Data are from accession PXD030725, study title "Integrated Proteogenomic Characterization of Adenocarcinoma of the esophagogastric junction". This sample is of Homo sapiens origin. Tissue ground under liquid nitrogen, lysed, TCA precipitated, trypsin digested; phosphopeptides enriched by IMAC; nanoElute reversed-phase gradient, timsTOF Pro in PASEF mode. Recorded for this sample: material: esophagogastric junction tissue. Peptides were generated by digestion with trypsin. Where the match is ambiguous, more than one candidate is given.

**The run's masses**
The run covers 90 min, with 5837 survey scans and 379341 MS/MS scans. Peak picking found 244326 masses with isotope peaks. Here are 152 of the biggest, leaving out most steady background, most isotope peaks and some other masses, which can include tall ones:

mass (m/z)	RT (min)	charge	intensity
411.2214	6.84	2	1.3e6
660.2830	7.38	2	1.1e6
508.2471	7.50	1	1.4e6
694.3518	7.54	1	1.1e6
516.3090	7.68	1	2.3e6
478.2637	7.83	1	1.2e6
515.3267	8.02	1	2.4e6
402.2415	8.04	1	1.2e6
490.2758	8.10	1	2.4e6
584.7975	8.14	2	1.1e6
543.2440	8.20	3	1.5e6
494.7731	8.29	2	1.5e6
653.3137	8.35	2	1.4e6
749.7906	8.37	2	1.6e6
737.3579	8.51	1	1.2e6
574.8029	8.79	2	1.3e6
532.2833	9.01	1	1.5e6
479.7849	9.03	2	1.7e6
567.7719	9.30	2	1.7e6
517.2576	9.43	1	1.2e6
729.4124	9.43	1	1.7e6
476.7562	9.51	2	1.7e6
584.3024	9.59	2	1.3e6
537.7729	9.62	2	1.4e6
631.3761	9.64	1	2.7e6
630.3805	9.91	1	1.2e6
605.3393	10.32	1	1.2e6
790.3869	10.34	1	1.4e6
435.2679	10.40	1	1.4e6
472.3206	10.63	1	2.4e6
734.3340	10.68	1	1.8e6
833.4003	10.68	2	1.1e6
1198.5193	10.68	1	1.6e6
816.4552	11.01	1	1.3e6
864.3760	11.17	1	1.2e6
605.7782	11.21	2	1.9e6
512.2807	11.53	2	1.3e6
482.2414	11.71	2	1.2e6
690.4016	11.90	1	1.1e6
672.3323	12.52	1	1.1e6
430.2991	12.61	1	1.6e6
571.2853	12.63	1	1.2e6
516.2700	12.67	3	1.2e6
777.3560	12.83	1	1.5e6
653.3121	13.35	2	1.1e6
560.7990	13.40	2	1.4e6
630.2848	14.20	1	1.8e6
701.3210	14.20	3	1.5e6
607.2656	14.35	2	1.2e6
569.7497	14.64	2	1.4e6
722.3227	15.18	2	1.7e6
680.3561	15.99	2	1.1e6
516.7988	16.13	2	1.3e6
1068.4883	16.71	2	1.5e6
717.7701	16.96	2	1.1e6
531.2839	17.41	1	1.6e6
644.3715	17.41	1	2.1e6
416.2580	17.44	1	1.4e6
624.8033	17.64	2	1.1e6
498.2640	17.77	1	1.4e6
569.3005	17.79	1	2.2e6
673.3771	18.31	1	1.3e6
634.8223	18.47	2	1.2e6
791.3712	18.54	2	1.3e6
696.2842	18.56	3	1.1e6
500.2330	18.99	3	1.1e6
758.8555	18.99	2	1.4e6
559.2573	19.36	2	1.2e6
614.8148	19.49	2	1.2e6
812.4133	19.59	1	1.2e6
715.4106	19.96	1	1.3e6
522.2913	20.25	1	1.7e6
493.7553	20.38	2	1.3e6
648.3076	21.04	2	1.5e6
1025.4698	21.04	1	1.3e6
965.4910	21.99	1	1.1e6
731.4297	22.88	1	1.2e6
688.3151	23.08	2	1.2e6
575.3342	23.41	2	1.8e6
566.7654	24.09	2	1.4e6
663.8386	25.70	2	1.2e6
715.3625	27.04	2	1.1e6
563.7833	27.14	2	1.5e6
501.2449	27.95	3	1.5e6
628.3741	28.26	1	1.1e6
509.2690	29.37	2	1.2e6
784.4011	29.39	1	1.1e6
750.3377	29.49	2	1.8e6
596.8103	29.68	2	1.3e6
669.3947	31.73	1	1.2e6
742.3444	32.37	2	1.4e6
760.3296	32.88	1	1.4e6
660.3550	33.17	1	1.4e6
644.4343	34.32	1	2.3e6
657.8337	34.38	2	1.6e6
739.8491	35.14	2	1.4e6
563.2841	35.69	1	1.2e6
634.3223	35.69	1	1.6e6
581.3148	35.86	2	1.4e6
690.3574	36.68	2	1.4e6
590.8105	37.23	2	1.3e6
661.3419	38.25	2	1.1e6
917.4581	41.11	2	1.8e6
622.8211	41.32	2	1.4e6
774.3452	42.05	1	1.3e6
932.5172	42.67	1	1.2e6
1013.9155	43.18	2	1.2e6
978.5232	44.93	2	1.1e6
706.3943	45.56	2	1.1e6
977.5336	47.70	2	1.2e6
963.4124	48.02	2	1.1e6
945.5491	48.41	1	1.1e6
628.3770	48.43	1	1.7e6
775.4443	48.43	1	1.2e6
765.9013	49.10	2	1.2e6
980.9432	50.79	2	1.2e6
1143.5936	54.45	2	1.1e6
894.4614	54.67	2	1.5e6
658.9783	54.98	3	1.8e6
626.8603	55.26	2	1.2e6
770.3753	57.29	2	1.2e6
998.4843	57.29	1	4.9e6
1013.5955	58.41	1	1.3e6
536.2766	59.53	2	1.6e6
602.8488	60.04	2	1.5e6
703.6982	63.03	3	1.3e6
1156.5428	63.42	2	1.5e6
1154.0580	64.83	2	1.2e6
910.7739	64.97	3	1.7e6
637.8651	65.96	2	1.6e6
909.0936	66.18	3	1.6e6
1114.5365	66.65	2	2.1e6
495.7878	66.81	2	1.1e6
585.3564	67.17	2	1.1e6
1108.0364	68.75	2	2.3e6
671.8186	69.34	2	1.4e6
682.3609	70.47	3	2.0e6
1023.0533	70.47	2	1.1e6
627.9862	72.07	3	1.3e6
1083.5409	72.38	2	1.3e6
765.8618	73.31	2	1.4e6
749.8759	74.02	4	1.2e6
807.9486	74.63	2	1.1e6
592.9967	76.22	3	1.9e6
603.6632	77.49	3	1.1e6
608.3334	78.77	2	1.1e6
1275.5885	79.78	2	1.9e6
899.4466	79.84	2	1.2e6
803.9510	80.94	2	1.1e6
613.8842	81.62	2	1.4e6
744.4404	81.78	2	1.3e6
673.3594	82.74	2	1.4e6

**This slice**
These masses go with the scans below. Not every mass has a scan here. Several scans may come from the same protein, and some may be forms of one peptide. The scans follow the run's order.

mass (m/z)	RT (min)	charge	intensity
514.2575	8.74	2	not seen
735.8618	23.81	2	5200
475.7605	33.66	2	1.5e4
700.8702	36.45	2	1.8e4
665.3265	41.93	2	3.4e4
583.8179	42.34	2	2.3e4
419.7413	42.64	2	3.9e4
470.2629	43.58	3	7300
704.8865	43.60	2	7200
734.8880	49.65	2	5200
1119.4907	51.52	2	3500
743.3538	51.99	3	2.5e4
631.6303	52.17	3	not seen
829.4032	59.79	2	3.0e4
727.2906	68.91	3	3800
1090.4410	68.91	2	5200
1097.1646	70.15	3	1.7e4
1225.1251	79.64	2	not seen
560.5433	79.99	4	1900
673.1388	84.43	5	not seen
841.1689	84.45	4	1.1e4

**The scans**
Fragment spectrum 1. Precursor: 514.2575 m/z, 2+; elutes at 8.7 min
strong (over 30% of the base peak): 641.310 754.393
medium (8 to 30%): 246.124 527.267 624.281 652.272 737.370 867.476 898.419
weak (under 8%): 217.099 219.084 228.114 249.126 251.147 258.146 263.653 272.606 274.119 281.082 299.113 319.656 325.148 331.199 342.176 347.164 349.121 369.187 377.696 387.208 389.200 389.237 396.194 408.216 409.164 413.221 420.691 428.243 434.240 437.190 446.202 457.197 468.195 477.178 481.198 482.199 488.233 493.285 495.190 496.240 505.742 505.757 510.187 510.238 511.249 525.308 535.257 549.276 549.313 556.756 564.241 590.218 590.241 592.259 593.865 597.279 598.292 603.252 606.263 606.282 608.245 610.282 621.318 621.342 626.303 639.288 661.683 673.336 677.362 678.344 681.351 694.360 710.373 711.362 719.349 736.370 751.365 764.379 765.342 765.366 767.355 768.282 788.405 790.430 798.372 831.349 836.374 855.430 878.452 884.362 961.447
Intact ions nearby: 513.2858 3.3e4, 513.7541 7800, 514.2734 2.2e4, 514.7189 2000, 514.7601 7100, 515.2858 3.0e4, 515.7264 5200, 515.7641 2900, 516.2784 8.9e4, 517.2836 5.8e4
Ranked matches:
1. C[Carbamidomethyl]IINNTHR (99%)
From: Ubiquitin carboxyl-terminal hydrolase 9X (USP9X, Q93008) (or a close relative)
Marked peaks: y6 754.393, y5 641.310, a2 246.124, y6-NH3 737.370, y7 867.476, y4 527.267, y5-NH3 624.281, y3 413.221, precursor-NH3++ 505.742, y4-NH3 510.238, b2 274.119, b3 387.208, b5-H2O 597.279, int(INN) 342.176, y6-NH3++ 369.187, y7++ 434.240, b7-NH3 836.374, y6++ 377.696, y3-NH3 396.194

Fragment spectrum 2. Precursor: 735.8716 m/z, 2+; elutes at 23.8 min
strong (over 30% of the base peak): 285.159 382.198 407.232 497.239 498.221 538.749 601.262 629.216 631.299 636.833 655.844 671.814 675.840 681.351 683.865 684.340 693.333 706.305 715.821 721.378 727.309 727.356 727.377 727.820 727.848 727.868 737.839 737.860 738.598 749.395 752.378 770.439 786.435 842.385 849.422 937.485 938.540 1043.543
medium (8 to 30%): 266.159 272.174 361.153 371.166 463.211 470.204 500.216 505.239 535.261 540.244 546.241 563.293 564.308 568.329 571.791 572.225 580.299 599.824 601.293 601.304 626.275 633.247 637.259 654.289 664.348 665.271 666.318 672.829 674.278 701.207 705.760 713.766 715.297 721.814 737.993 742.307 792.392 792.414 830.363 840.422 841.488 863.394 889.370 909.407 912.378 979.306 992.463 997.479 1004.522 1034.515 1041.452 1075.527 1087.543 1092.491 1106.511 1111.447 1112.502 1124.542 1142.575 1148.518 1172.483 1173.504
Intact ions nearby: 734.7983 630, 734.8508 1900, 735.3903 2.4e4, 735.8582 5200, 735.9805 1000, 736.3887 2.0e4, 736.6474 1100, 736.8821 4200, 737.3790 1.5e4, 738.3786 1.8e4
Ranked matches:
1. KHLTSMATSYFGK (50%)
From: Golgi apparatus membrane protein TVP23 homolog B (TVP23B, Q9NYZ1) (or a close relative), if the peptide is right
Marked peaks: y4-NH3 497.239, b6-NH3 681.351, y12++ 671.814, precursor-NH3++ 727.356, y6-H2O 684.340, b7-NH3 752.378, b2 266.159, y10 1092.491, y5 601.293

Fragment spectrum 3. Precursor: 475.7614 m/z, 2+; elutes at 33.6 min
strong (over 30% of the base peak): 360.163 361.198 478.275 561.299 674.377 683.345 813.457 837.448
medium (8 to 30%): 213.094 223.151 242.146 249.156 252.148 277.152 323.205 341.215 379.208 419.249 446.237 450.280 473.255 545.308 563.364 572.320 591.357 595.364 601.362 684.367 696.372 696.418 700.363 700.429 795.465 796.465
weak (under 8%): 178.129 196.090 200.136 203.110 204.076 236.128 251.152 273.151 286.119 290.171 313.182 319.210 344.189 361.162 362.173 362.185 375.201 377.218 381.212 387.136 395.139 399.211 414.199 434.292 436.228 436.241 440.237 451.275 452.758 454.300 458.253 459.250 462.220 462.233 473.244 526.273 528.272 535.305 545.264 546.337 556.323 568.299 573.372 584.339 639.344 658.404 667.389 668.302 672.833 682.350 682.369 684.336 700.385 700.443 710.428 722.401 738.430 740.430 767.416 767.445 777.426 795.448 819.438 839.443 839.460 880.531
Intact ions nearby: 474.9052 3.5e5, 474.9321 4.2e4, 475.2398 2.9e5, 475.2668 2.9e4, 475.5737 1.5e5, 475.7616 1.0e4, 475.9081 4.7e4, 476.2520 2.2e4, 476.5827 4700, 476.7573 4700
Ranked matches:
1. HLQVIFGH (99%)
From: Ubiquitin carboxyl-terminal hydrolase 9X (USP9X, Q93008) (or a close relative)
Marked peaks: b4 478.275, y7 813.457, b3-H2O 361.198, y3 360.163, y6-NH3 683.345, a2 223.151, b3 379.208, b5 591.357, a5 563.364, a4 450.280, y5 572.320, y2 213.094, y4 473.255, int(LQV) 341.215, b2 251.152, y6 700.385, b6 738.430, a6 710.428, b7 795.448, int(LQVI) 454.300, b3-NH3 362.185, b7-H2O 777.426

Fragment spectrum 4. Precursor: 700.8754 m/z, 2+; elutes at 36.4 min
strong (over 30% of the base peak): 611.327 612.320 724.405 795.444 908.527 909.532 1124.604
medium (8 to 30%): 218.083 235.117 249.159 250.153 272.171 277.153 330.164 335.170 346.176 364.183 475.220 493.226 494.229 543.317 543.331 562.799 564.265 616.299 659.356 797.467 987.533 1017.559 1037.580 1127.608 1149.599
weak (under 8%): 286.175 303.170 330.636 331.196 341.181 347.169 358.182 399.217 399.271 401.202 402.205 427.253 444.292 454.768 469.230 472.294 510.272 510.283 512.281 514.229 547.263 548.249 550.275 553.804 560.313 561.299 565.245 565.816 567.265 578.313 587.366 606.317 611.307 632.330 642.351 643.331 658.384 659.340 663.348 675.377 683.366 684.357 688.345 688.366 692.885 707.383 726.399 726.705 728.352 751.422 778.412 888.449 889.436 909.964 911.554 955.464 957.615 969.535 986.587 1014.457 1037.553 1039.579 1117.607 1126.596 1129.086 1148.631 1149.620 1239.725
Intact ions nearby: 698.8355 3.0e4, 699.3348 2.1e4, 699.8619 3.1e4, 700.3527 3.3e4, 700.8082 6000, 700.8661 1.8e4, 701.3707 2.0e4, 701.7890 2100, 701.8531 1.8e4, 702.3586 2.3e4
Ranked matches:
1. YISELAITTRPH (99%)
From: Ubiquitin carboxyl-terminal hydrolase 9X (USP9X, Q93008)
Marked peaks: y6 724.405, y7 795.444, y10 1124.604, y5 611.327, y8 isotope 909.532, y8 908.527, b4-H2O 475.220, b3 364.183, a2 249.159, y9 1037.580, b2 277.153, b4 493.226, b3-H2O 346.176, y2-H2O 235.117, int(ISE) 330.164, y10++ 562.799, y6-NH3 707.383, y8++ 454.768, b5 606.317, a5 578.313, y10-H2O++ 553.804, b6-H2O 659.340, int(AIT) 286.175, y4 510.283, y7-NH3 778.412, int(ELAI) 427.253, int(SELA) 401.202, b10-H2O++ 565.816, b10 1148.631

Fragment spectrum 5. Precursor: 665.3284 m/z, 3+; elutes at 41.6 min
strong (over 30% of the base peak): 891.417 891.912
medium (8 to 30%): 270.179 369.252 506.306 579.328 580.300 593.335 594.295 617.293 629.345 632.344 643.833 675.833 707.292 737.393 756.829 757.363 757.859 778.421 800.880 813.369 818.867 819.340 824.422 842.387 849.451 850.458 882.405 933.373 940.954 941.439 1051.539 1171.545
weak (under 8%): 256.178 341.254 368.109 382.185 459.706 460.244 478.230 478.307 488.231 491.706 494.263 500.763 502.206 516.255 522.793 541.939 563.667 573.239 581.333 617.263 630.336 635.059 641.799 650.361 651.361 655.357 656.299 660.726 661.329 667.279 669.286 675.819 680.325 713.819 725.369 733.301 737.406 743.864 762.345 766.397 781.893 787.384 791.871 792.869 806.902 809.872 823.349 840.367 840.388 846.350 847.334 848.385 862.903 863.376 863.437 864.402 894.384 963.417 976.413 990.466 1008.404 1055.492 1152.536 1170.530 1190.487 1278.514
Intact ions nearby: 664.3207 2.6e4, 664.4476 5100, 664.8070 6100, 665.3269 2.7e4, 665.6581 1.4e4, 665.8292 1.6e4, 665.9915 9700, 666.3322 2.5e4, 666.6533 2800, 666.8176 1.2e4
Ranked matches:
1. LVGVLVHSGQASGGHYYSY (99%)
From: Ubiquitin carboxyl-terminal hydrolase 9X (USP9X, Q93008) (or a close relative)
Marked peaks: y17++ isotope 891.912, y17++ 891.417, y13++ 707.292, b3 270.179, y15++ 813.369, y14++ 756.829, b4 369.252, y18++ 940.954, y17-H2O++ 882.405, y8 933.373, b17++ 863.437, a4 341.254, y7 846.350, b16++ 781.893, b11-NH3++ 522.793, y16++ 862.903

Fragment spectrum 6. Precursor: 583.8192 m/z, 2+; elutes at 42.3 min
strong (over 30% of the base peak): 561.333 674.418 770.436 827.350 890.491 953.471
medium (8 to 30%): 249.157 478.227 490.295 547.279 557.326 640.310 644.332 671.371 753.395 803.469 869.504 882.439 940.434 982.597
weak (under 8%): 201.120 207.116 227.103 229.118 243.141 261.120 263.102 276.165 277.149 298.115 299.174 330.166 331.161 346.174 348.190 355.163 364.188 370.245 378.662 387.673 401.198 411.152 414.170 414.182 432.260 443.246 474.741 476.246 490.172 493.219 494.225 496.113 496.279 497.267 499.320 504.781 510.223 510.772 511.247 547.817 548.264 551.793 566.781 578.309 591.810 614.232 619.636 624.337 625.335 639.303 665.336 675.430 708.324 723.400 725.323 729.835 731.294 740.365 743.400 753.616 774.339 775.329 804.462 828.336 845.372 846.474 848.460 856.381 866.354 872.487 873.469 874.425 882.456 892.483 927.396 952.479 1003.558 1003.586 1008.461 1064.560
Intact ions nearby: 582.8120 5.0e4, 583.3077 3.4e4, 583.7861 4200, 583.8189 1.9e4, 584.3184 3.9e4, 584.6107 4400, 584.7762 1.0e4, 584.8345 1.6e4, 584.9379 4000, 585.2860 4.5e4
Relative to scan 4, the neutral mass is about 234.11 Da lighter. Shared peaks include that scan's b3. Moved by the same mass: scan 4's y4 to 276.165 (y2 here), y6 to 490.295 (y4 here), y7 to 561.333 (y5 here), y8 to 674.418 (y6 here), y9 to 803.469 (y7 here).
Ranked matches:
1. YISELAITTR (99%)
From: Ubiquitin carboxyl-terminal hydrolase 9X (USP9X, Q93008)
Marked peaks: y8 890.491, y6 674.418, y5 561.333, y7 803.469, y4 490.295, a2 249.157, y9 1003.586, y8-H2O 872.487, int(ISE) 330.166, b3-H2O 346.174, int(ISEL) 443.246, b3 364.188, b8-H2O 873.469, y2 276.165

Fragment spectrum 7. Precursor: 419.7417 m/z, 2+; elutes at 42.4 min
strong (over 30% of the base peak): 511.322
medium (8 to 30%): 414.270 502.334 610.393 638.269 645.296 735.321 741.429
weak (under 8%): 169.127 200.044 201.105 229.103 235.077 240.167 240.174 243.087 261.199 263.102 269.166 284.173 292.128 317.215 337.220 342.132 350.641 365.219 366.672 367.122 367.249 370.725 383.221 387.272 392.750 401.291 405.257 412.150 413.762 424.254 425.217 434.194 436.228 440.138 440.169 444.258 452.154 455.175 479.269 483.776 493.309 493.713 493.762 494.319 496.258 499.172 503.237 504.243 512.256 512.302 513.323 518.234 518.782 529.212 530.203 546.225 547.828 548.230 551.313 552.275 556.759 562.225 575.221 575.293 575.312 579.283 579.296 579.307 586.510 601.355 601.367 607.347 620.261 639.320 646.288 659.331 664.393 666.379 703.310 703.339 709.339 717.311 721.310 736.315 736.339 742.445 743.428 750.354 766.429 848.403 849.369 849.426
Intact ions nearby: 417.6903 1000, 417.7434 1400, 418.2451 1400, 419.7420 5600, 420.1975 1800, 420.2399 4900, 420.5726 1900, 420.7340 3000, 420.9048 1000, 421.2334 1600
Ranked matches:
1. PMVPPGIK (99%)
From: Lumican (LUM, P51884)
Marked peaks: y5 511.322, y4 414.270, y6 610.393, y7 741.429, b4 425.217, int(PPGI) 365.219, b2 229.103, b6 579.296, a2 201.105, y3 317.215

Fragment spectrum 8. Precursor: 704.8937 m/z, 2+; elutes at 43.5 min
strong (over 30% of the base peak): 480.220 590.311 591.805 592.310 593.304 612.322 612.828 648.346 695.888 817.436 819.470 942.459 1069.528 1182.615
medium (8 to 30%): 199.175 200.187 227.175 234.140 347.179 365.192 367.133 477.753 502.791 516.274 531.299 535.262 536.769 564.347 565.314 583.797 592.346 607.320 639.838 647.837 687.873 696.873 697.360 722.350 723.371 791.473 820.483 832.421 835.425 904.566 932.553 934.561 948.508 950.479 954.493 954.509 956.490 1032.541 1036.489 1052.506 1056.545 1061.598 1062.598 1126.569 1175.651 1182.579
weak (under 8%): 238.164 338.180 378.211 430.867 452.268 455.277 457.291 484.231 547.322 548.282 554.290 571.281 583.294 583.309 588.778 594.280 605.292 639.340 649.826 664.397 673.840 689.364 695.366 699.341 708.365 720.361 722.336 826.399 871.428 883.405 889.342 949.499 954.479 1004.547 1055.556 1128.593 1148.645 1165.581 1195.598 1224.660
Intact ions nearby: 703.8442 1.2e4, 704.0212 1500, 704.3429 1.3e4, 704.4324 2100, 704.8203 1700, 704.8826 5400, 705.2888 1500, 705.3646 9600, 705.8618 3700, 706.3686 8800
Ranked matches:
1. LILDHNLLENSK (99%)
From: Lumican (LUM, P51884)
Marked peaks: y11++ 648.346, y7 817.436, y10++ isotope 592.310, y10++ 591.805, y9 1069.528, b7 819.470, y10 1182.615, y5 590.311, precursor-H2O++ 695.888, int(LDHN) 480.220, y8++ 477.753, y9++ 535.262, b5 592.346, a5 564.347, b9 isotope 1062.598, y8 954.493, b9++ 531.299, int(DHN) 367.133, b9 1061.598, b2 227.175, b8 932.553, int(HNL) 365.192, a7 791.473, y11-NH3++ 639.838, b10 1175.651, y2 234.140, y10-NH3++ isotope 583.797, y9-NH3 1052.506, y10-NH3++ 583.294, b6-NH3 689.364, y11-H2O++ 639.340, y10-NH3 1165.581

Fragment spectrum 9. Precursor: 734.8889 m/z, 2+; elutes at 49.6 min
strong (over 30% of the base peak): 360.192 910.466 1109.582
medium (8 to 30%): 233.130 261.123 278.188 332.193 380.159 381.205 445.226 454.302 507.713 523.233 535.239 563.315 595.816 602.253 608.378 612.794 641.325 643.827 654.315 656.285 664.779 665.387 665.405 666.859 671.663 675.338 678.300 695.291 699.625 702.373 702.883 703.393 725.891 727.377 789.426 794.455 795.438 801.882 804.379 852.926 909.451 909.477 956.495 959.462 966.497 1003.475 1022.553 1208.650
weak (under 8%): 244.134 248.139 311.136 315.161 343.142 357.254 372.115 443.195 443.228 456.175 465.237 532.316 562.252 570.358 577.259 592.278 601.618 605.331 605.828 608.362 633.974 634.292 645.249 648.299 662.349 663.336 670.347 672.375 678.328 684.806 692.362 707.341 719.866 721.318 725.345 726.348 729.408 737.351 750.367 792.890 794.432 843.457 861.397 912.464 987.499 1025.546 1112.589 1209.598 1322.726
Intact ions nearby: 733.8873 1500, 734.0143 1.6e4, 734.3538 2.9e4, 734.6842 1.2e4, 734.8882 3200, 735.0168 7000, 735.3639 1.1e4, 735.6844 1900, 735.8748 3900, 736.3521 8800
Ranked matches:
1. M[Oxidation]LVSLDEGPGPPIK (99%)
From: Ubiquitin carboxyl-terminal hydrolase 9X (USP9X, Q93008) (or a close relative)
Marked peaks: y11 1109.582, b3 360.192, a2 233.130, y12 1208.650, y9 909.477, y7 665.405, y10 1022.553, y6 608.378, b2 261.123, b6 675.338, precursor-H2O++ 725.891, y4 454.302, b7 804.379, y12-H2O++ 595.816, b8 861.397, y8 794.432, y3 357.254, b12 1209.598

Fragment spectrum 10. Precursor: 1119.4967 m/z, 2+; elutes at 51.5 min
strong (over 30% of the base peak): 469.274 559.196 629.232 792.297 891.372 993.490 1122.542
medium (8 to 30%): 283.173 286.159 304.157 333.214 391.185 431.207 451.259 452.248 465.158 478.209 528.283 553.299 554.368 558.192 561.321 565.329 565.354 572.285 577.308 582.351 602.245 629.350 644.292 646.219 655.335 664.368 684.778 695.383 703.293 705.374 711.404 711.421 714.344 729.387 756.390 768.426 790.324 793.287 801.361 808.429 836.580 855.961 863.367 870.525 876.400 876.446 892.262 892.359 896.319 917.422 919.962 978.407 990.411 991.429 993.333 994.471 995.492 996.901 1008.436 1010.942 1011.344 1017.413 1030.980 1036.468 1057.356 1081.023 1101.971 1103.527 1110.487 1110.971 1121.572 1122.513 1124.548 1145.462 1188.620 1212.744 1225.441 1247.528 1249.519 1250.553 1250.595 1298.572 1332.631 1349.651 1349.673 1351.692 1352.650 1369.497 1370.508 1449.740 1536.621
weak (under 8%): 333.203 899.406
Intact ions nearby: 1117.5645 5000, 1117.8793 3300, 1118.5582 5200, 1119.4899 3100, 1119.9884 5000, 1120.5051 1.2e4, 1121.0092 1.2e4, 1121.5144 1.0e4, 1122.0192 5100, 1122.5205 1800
Ranked matches:
1. NGILAIEGTGSDVDDDMSGDEK (90%)
From: Ubiquitin carboxyl-terminal hydrolase 9X (USP9X, Q93008)
Marked peaks: b5 469.274, b6 582.351, b7 711.404, b5-NH3 452.248, y13 isotope 1370.508, y13 1369.497, b6-NH3 565.329, y9-H2O 993.333, y9 1011.344, precursor-H2O++ 1110.487, b11-H2O 995.492, b5-H2O 451.259, precursor-NH3++ 1110.971, y3 391.185, b8 768.426, y8 896.319, y11 1225.441

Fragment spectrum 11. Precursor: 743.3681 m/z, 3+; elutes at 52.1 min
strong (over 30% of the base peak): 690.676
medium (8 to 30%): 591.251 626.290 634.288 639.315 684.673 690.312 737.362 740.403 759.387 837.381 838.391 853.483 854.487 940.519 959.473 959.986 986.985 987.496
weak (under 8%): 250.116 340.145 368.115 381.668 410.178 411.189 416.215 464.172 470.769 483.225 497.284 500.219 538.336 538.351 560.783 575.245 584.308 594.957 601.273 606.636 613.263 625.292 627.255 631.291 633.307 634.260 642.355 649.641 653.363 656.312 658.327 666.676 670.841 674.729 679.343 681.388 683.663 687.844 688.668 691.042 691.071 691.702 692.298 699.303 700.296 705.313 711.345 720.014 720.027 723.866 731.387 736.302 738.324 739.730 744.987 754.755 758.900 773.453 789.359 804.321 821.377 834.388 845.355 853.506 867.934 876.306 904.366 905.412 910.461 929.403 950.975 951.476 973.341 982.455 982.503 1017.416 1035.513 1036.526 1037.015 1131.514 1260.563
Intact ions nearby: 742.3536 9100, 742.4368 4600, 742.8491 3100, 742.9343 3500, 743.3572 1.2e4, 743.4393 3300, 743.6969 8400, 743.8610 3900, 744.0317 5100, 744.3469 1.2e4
Ranked matches:
1. ASPGPSSQAYDNLSLSDHLLR (90%)
From: Ubiquitin carboxyl-terminal hydrolase 9X (USP9X, Q93008)
Marked peaks: y19+++ 690.676, y8 940.519, y6 740.403, y18++ 986.985, precursor-H2O+++ 737.362, y7 isotope 854.487, y7 853.483, y4 538.351, y5 653.363, y13++ 758.900, b10-NH3 929.403, y19++ 1035.513, b18-H2O++ 905.412, y8++ 470.769, y18+++ 658.327

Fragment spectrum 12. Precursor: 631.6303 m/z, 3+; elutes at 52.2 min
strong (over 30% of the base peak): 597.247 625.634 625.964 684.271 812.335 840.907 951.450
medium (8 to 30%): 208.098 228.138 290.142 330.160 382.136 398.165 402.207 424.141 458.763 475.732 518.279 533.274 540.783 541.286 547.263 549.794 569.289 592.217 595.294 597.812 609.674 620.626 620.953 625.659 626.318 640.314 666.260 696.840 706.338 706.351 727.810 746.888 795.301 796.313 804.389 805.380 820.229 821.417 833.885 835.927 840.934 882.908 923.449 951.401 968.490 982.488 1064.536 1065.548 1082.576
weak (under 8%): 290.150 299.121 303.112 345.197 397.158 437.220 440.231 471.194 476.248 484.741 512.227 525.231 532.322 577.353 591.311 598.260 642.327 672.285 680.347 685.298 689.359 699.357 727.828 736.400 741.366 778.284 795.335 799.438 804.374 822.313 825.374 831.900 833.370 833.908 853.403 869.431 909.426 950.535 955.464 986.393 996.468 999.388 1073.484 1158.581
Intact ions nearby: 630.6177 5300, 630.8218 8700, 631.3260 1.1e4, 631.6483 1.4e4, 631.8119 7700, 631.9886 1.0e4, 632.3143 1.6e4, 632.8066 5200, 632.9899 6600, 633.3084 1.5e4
Ranked matches:
1. QVVIHEDFIQSC[Carbamidomethyl]FDR (99%)
From: Ubiquitin carboxyl-terminal hydrolase 9X (USP9X, Q93008) (or a close relative)
Marked peaks: y5 684.271, precursor-NH3+++ 625.964, y6 812.335, y4 597.247, precursor-H2O+++ 625.634, b8-NH3 951.450, b7-NH3 804.389, b7-H2O++ 402.207, b8-H2O++ 475.732, b9-NH3 isotope 1065.548, y14++ 882.908, b9-NH3 1064.536, b11-NH3++ 640.314, b9++ 541.286, y6-NH3 795.301, b2 228.138, b8 968.490, y6-NH3++ 398.165, int(HED) 382.136, b7 821.417, y5-H2O 666.260, b8++ 484.741, y2 290.150, int(FIQS) 476.248, b5 577.353, b6-NH3 689.359, y3 437.220, y4++ 299.121

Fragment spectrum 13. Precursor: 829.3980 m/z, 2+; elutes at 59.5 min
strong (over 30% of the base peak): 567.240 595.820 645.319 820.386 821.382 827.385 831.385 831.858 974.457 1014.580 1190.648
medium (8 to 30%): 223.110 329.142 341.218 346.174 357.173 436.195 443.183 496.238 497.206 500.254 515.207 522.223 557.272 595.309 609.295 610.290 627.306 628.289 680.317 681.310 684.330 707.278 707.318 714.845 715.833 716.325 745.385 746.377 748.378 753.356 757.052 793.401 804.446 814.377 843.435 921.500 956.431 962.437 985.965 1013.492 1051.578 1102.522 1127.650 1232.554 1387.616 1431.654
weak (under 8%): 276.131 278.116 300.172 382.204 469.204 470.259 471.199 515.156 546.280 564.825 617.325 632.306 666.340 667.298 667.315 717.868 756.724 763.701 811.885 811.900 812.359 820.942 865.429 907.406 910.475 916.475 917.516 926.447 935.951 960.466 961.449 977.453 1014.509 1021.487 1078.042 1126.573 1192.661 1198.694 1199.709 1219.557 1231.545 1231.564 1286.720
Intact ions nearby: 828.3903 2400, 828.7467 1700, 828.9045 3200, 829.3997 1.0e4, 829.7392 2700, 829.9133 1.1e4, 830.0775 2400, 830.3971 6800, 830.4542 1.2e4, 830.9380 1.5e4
Ranked matches:
1. QVAQEQFFLMC[Carbamidomethyl]TR (99%)
From: Ubiquitin carboxyl-terminal hydrolase 9X (USP9X, Q93008)
Marked peaks: y6 827.385, b7 831.385, precursor-H2O++ 820.386, y7 974.457, y4 567.240, y5 680.317, b7-NH3 814.377, y3 436.195, y8 1102.522, b6 684.330, y7-H2O 956.431, y11-NH3++ 707.318, y11++ 715.833, b8-NH3 961.449, b6-NH3 667.298, y9 1231.564, b8-H2O 960.466

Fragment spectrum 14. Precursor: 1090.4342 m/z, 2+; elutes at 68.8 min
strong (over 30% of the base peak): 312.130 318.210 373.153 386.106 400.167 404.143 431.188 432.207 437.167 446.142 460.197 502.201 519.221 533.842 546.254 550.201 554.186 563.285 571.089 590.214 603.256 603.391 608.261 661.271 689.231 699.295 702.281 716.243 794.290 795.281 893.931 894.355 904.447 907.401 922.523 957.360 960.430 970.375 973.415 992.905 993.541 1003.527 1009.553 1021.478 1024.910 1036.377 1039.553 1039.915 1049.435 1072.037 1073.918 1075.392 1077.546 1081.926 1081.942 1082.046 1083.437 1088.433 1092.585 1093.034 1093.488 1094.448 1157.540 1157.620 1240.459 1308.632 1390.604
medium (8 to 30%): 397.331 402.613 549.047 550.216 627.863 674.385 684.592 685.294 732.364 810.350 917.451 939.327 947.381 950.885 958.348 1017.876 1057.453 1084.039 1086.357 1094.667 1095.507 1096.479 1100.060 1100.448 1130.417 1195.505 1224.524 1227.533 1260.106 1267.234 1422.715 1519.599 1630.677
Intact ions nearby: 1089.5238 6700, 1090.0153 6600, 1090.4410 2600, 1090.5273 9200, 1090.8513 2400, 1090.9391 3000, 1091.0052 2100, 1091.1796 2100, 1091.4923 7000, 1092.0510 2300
Ranked matches:
1. NQC[Carbamidomethyl]FGGEYMGEVFDHMMK (90%)
From: Ubiquitin carboxyl-terminal hydrolase 9X (USP9X, Q93008) (or a close relative)
Marked peaks: y4 546.254, y9 1093.488, y5 661.271, y17-NH3++ 1024.910, precursor-NH3++ 1081.926, b5-NH3 590.214, y7 907.401, b4 550.201, b3-NH3 386.106, y14 1630.677, y11-H2O++ 685.294, b8-NH3 939.327, b13 1519.599, y10 1224.524

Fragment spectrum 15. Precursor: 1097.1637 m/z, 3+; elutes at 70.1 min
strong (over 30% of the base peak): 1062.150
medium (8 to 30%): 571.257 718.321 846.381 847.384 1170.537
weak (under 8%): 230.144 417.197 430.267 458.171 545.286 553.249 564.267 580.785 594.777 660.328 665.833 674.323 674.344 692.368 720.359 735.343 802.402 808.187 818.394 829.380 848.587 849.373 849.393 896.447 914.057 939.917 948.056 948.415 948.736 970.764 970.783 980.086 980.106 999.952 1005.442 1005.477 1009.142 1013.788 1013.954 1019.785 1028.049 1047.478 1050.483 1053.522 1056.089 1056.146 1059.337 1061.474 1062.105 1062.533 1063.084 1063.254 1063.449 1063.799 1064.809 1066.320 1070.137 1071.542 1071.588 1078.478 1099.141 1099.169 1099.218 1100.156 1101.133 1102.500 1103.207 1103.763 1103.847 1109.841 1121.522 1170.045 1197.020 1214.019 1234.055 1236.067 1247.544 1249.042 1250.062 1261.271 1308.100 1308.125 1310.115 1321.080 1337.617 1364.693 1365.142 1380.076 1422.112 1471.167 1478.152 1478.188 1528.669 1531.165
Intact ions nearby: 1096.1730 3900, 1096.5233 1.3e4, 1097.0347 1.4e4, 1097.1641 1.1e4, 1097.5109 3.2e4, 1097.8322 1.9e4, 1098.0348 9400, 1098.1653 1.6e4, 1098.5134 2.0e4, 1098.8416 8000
Ranked matches: unassigned

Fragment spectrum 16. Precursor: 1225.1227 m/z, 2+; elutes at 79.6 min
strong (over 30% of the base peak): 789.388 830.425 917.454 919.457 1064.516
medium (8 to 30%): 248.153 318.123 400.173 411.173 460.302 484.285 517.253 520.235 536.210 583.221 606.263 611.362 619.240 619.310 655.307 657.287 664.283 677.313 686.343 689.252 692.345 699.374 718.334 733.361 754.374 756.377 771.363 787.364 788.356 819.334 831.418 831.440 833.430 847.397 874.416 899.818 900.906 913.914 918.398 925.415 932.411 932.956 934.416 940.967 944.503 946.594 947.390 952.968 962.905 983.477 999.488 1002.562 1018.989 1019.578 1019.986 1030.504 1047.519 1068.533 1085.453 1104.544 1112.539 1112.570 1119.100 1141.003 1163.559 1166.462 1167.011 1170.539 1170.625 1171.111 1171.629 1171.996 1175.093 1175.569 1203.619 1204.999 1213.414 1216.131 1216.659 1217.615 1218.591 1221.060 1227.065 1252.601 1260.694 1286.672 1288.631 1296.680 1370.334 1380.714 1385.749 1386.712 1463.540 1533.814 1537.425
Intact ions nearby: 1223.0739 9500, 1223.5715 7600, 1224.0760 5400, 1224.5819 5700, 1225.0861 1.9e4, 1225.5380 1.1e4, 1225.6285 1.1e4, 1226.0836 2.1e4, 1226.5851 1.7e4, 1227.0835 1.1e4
Ranked matches:
1. IIWASGC[Carbamidomethyl]GSLQLVFSPNEEITK (90%)
From: Ubiquitin carboxyl-terminal hydrolase 9X (USP9X, Q93008)
Marked peaks: y8 917.454, y7 830.425, y9 1064.516, b4 484.285, y6 733.361, b12 1286.672, y12-H2O 1386.712, y18++ 983.477, precursor-H2O++ 1216.131, y19++ 1018.989, y9-NH3 1047.519, b7 788.356, y15++ 831.440, b13 1385.749, b9 932.411

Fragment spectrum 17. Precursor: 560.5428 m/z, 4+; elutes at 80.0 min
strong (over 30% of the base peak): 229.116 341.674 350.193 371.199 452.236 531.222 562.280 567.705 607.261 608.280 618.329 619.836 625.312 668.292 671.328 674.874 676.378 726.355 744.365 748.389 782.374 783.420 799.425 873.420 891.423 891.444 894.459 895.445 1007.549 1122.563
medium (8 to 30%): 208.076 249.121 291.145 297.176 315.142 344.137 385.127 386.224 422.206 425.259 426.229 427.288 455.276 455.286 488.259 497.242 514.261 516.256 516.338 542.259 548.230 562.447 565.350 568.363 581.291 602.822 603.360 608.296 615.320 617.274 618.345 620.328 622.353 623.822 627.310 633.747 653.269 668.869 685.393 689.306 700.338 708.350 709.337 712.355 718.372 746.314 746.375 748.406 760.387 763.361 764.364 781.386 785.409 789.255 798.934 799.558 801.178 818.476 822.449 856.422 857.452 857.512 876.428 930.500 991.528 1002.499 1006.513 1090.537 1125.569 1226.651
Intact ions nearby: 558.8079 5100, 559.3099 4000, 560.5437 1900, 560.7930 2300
Ranked matches:
1. EKAWQTFIIDLLLHC[Carbamidomethyl]HSK (99%)
From: Ubiquitin carboxyl-terminal hydrolase 9X (USP9X, Q93008)
Marked peaks: y5 668.292, b6-H2O 726.355, b5-H2O 625.312, y11++ 674.874, y3 371.199, b7-H2O 873.420, b7 891.444, y9 1122.563, y7 894.459, b6 744.365, y10++ 618.329, y8 1007.549, y12++ 748.406, int(IIDL) 455.286, y6 781.386, y13++ 798.934, b4-H2O 497.242, int(C[Carbamidomethyl]HS) 385.127, y6-NH3 764.364, y6-H2O 763.361, y16++ 991.528, b10-NH3++ 608.296

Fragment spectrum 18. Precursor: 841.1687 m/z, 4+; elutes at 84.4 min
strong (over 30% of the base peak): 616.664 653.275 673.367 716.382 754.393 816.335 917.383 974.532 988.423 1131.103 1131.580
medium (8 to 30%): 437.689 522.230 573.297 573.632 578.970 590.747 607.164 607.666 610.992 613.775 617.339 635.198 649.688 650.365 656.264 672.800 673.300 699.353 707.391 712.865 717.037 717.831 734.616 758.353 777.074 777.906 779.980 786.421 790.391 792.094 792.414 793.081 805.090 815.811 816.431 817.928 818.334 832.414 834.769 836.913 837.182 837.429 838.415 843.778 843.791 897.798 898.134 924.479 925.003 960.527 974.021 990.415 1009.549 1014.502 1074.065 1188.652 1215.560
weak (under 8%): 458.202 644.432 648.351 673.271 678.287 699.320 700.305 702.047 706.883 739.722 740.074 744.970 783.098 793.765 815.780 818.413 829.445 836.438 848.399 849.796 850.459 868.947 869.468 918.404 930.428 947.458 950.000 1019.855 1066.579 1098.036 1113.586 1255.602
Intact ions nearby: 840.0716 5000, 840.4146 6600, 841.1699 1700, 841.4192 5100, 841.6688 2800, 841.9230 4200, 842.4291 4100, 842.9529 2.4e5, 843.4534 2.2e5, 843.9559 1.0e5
Ranked matches:
1. HDLINQLQHNHALVTLVAENLATYMESMR (90%)
From: Ubiquitin carboxyl-terminal hydrolase 9X (USP9X, Q93008)
Marked peaks: y7 917.383, y8 988.423, b20+++ 754.393, b19+++ 716.382, b16+++ 616.664, y5 653.275, b18+++ 673.367, b20++ 1131.103, y6 816.335, b17+++ 649.688, precursor-NH3++++ 836.913, b15+++ 578.970, b19++ 1074.065, b21+++ 792.094, b18++ 1009.549, b16++ 924.479, b17++ 974.021, y4 522.230, y11++ isotope 673.300, y19+++ 717.037, b7-H2O 816.431, y10 1215.560, y11++ 672.800, y12-H2O++ 699.320, b22+++ 815.780, y22-H2O++ 1255.602

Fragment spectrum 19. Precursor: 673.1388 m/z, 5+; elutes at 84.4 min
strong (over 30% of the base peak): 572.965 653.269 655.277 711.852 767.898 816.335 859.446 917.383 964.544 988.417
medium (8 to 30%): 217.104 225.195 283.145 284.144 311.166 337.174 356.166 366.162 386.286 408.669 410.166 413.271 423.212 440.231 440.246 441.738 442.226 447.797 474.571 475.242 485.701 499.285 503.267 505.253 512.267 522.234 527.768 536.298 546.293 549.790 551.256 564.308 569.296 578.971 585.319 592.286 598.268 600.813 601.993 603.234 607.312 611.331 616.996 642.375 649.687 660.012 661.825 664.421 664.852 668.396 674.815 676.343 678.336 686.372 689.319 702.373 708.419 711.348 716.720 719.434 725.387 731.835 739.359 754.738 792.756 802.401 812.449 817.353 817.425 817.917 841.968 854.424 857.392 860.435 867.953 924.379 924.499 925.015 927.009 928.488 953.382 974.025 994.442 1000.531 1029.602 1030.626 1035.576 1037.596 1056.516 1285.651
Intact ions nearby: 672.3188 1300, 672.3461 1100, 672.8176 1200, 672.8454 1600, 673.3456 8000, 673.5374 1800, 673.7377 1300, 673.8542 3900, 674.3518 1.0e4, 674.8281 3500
Same neutral mass as scan 18, in a different charge state and at about the same time. The peaks in common include scan 18's b16++, b17++, b17+++, y4, y5, y6, y7 and y8.
Ranked matches:
1. HDLINQLQHNHALVTLVAENLATYMESMR (90%)
From: Ubiquitin carboxyl-terminal hydrolase 9X (USP9X, Q93008)
Marked peaks: y8 988.417, y6 816.335, y7 917.383, b15-NH3++ 859.446, y5 653.269, b12++ isotope 711.852, b13++ 767.898, b15+++ 578.971, b12++ 711.348, b12+++ 474.571, b16++ 924.499, b18-H2O++ 1000.531, y4 522.234, b13+++ 512.267, b17+++ 649.687, b15++ 867.953, b17++ 974.025, y8-H2O++ 485.701, int(VTLV) 413.271, y9++ 551.256, b14++ 817.425, y6++ 408.669, b10++ 607.312

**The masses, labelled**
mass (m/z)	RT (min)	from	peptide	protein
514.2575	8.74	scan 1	C[Carbamidomethyl]IINNTHR	USP9X (or a close relative)
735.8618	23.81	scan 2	KHLTSMATSYFGK (uncertain)	TVP23B (or a close relative), if the peptide is right
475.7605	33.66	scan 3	HLQVIFGH	USP9X (or a close relative)
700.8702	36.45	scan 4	YISELAITTRPH	USP9X
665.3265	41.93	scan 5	LVGVLVHSGQASGGHYYSY	USP9X (or a close relative)
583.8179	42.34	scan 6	YISELAITTR	USP9X
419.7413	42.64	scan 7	PMVPPGIK	LUM
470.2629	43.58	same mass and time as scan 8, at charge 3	LILDHNLLENSK	LUM
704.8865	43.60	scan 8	LILDHNLLENSK	LUM
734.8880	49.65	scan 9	M[Oxidation]LVSLDEGPGPPIK	USP9X (or a close relative)
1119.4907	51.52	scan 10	NGILAIEGTGSDVDDDMSGDEK	USP9X
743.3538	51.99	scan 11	ASPGPSSQAYDNLSLSDHLLR	USP9X
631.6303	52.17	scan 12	QVVIHEDFIQSC[Carbamidomethyl]FDR	USP9X (or a close relative)
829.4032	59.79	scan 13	QVAQEQFFLMC[Carbamidomethyl]TR	USP9X
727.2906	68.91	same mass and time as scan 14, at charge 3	NQC[Carbamidomethyl]FGGEYMGEVFDHMMK	USP9X (or a close relative)
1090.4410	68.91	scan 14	NQC[Carbamidomethyl]FGGEYMGEVFDHMMK	USP9X (or a close relative)
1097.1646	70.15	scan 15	no label	-
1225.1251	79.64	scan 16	IIWASGC[Carbamidomethyl]GSLQLVFSPNEEITK	USP9X
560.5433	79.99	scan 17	EKAWQTFIIDLLLHC[Carbamidomethyl]HSK	USP9X
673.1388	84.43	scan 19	HDLINQLQHNHALVTLVAENLATYMESMR	USP9X
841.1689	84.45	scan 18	HDLINQLQHNHALVTLVAENLATYMESMR	USP9X

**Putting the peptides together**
- Scans 1, 3, 4, 5, 6, 9, 10, 11, 12, 13, 14, 16, 17, 18 and 19: 14 peptides of Ubiquitin carboxyl-terminal hydrolase 9X (USP9X, Q93008). These scans cover residues 147-154, 600-628, 808-822, 1245-1266, 1309-1326, 1330-1342, 1583-1604, 1646-1653, 1865-1883, 1918-1935, 1968-1979, 2138-2158 and 2206-2219 of its 2554 residues. 6 of the peptides could also come from a close relative.
- Scans 7 and 8: 2 peptides of Lumican (LUM, P51884). These scans cover residues 62-69 and 95-106 of its 338 residues.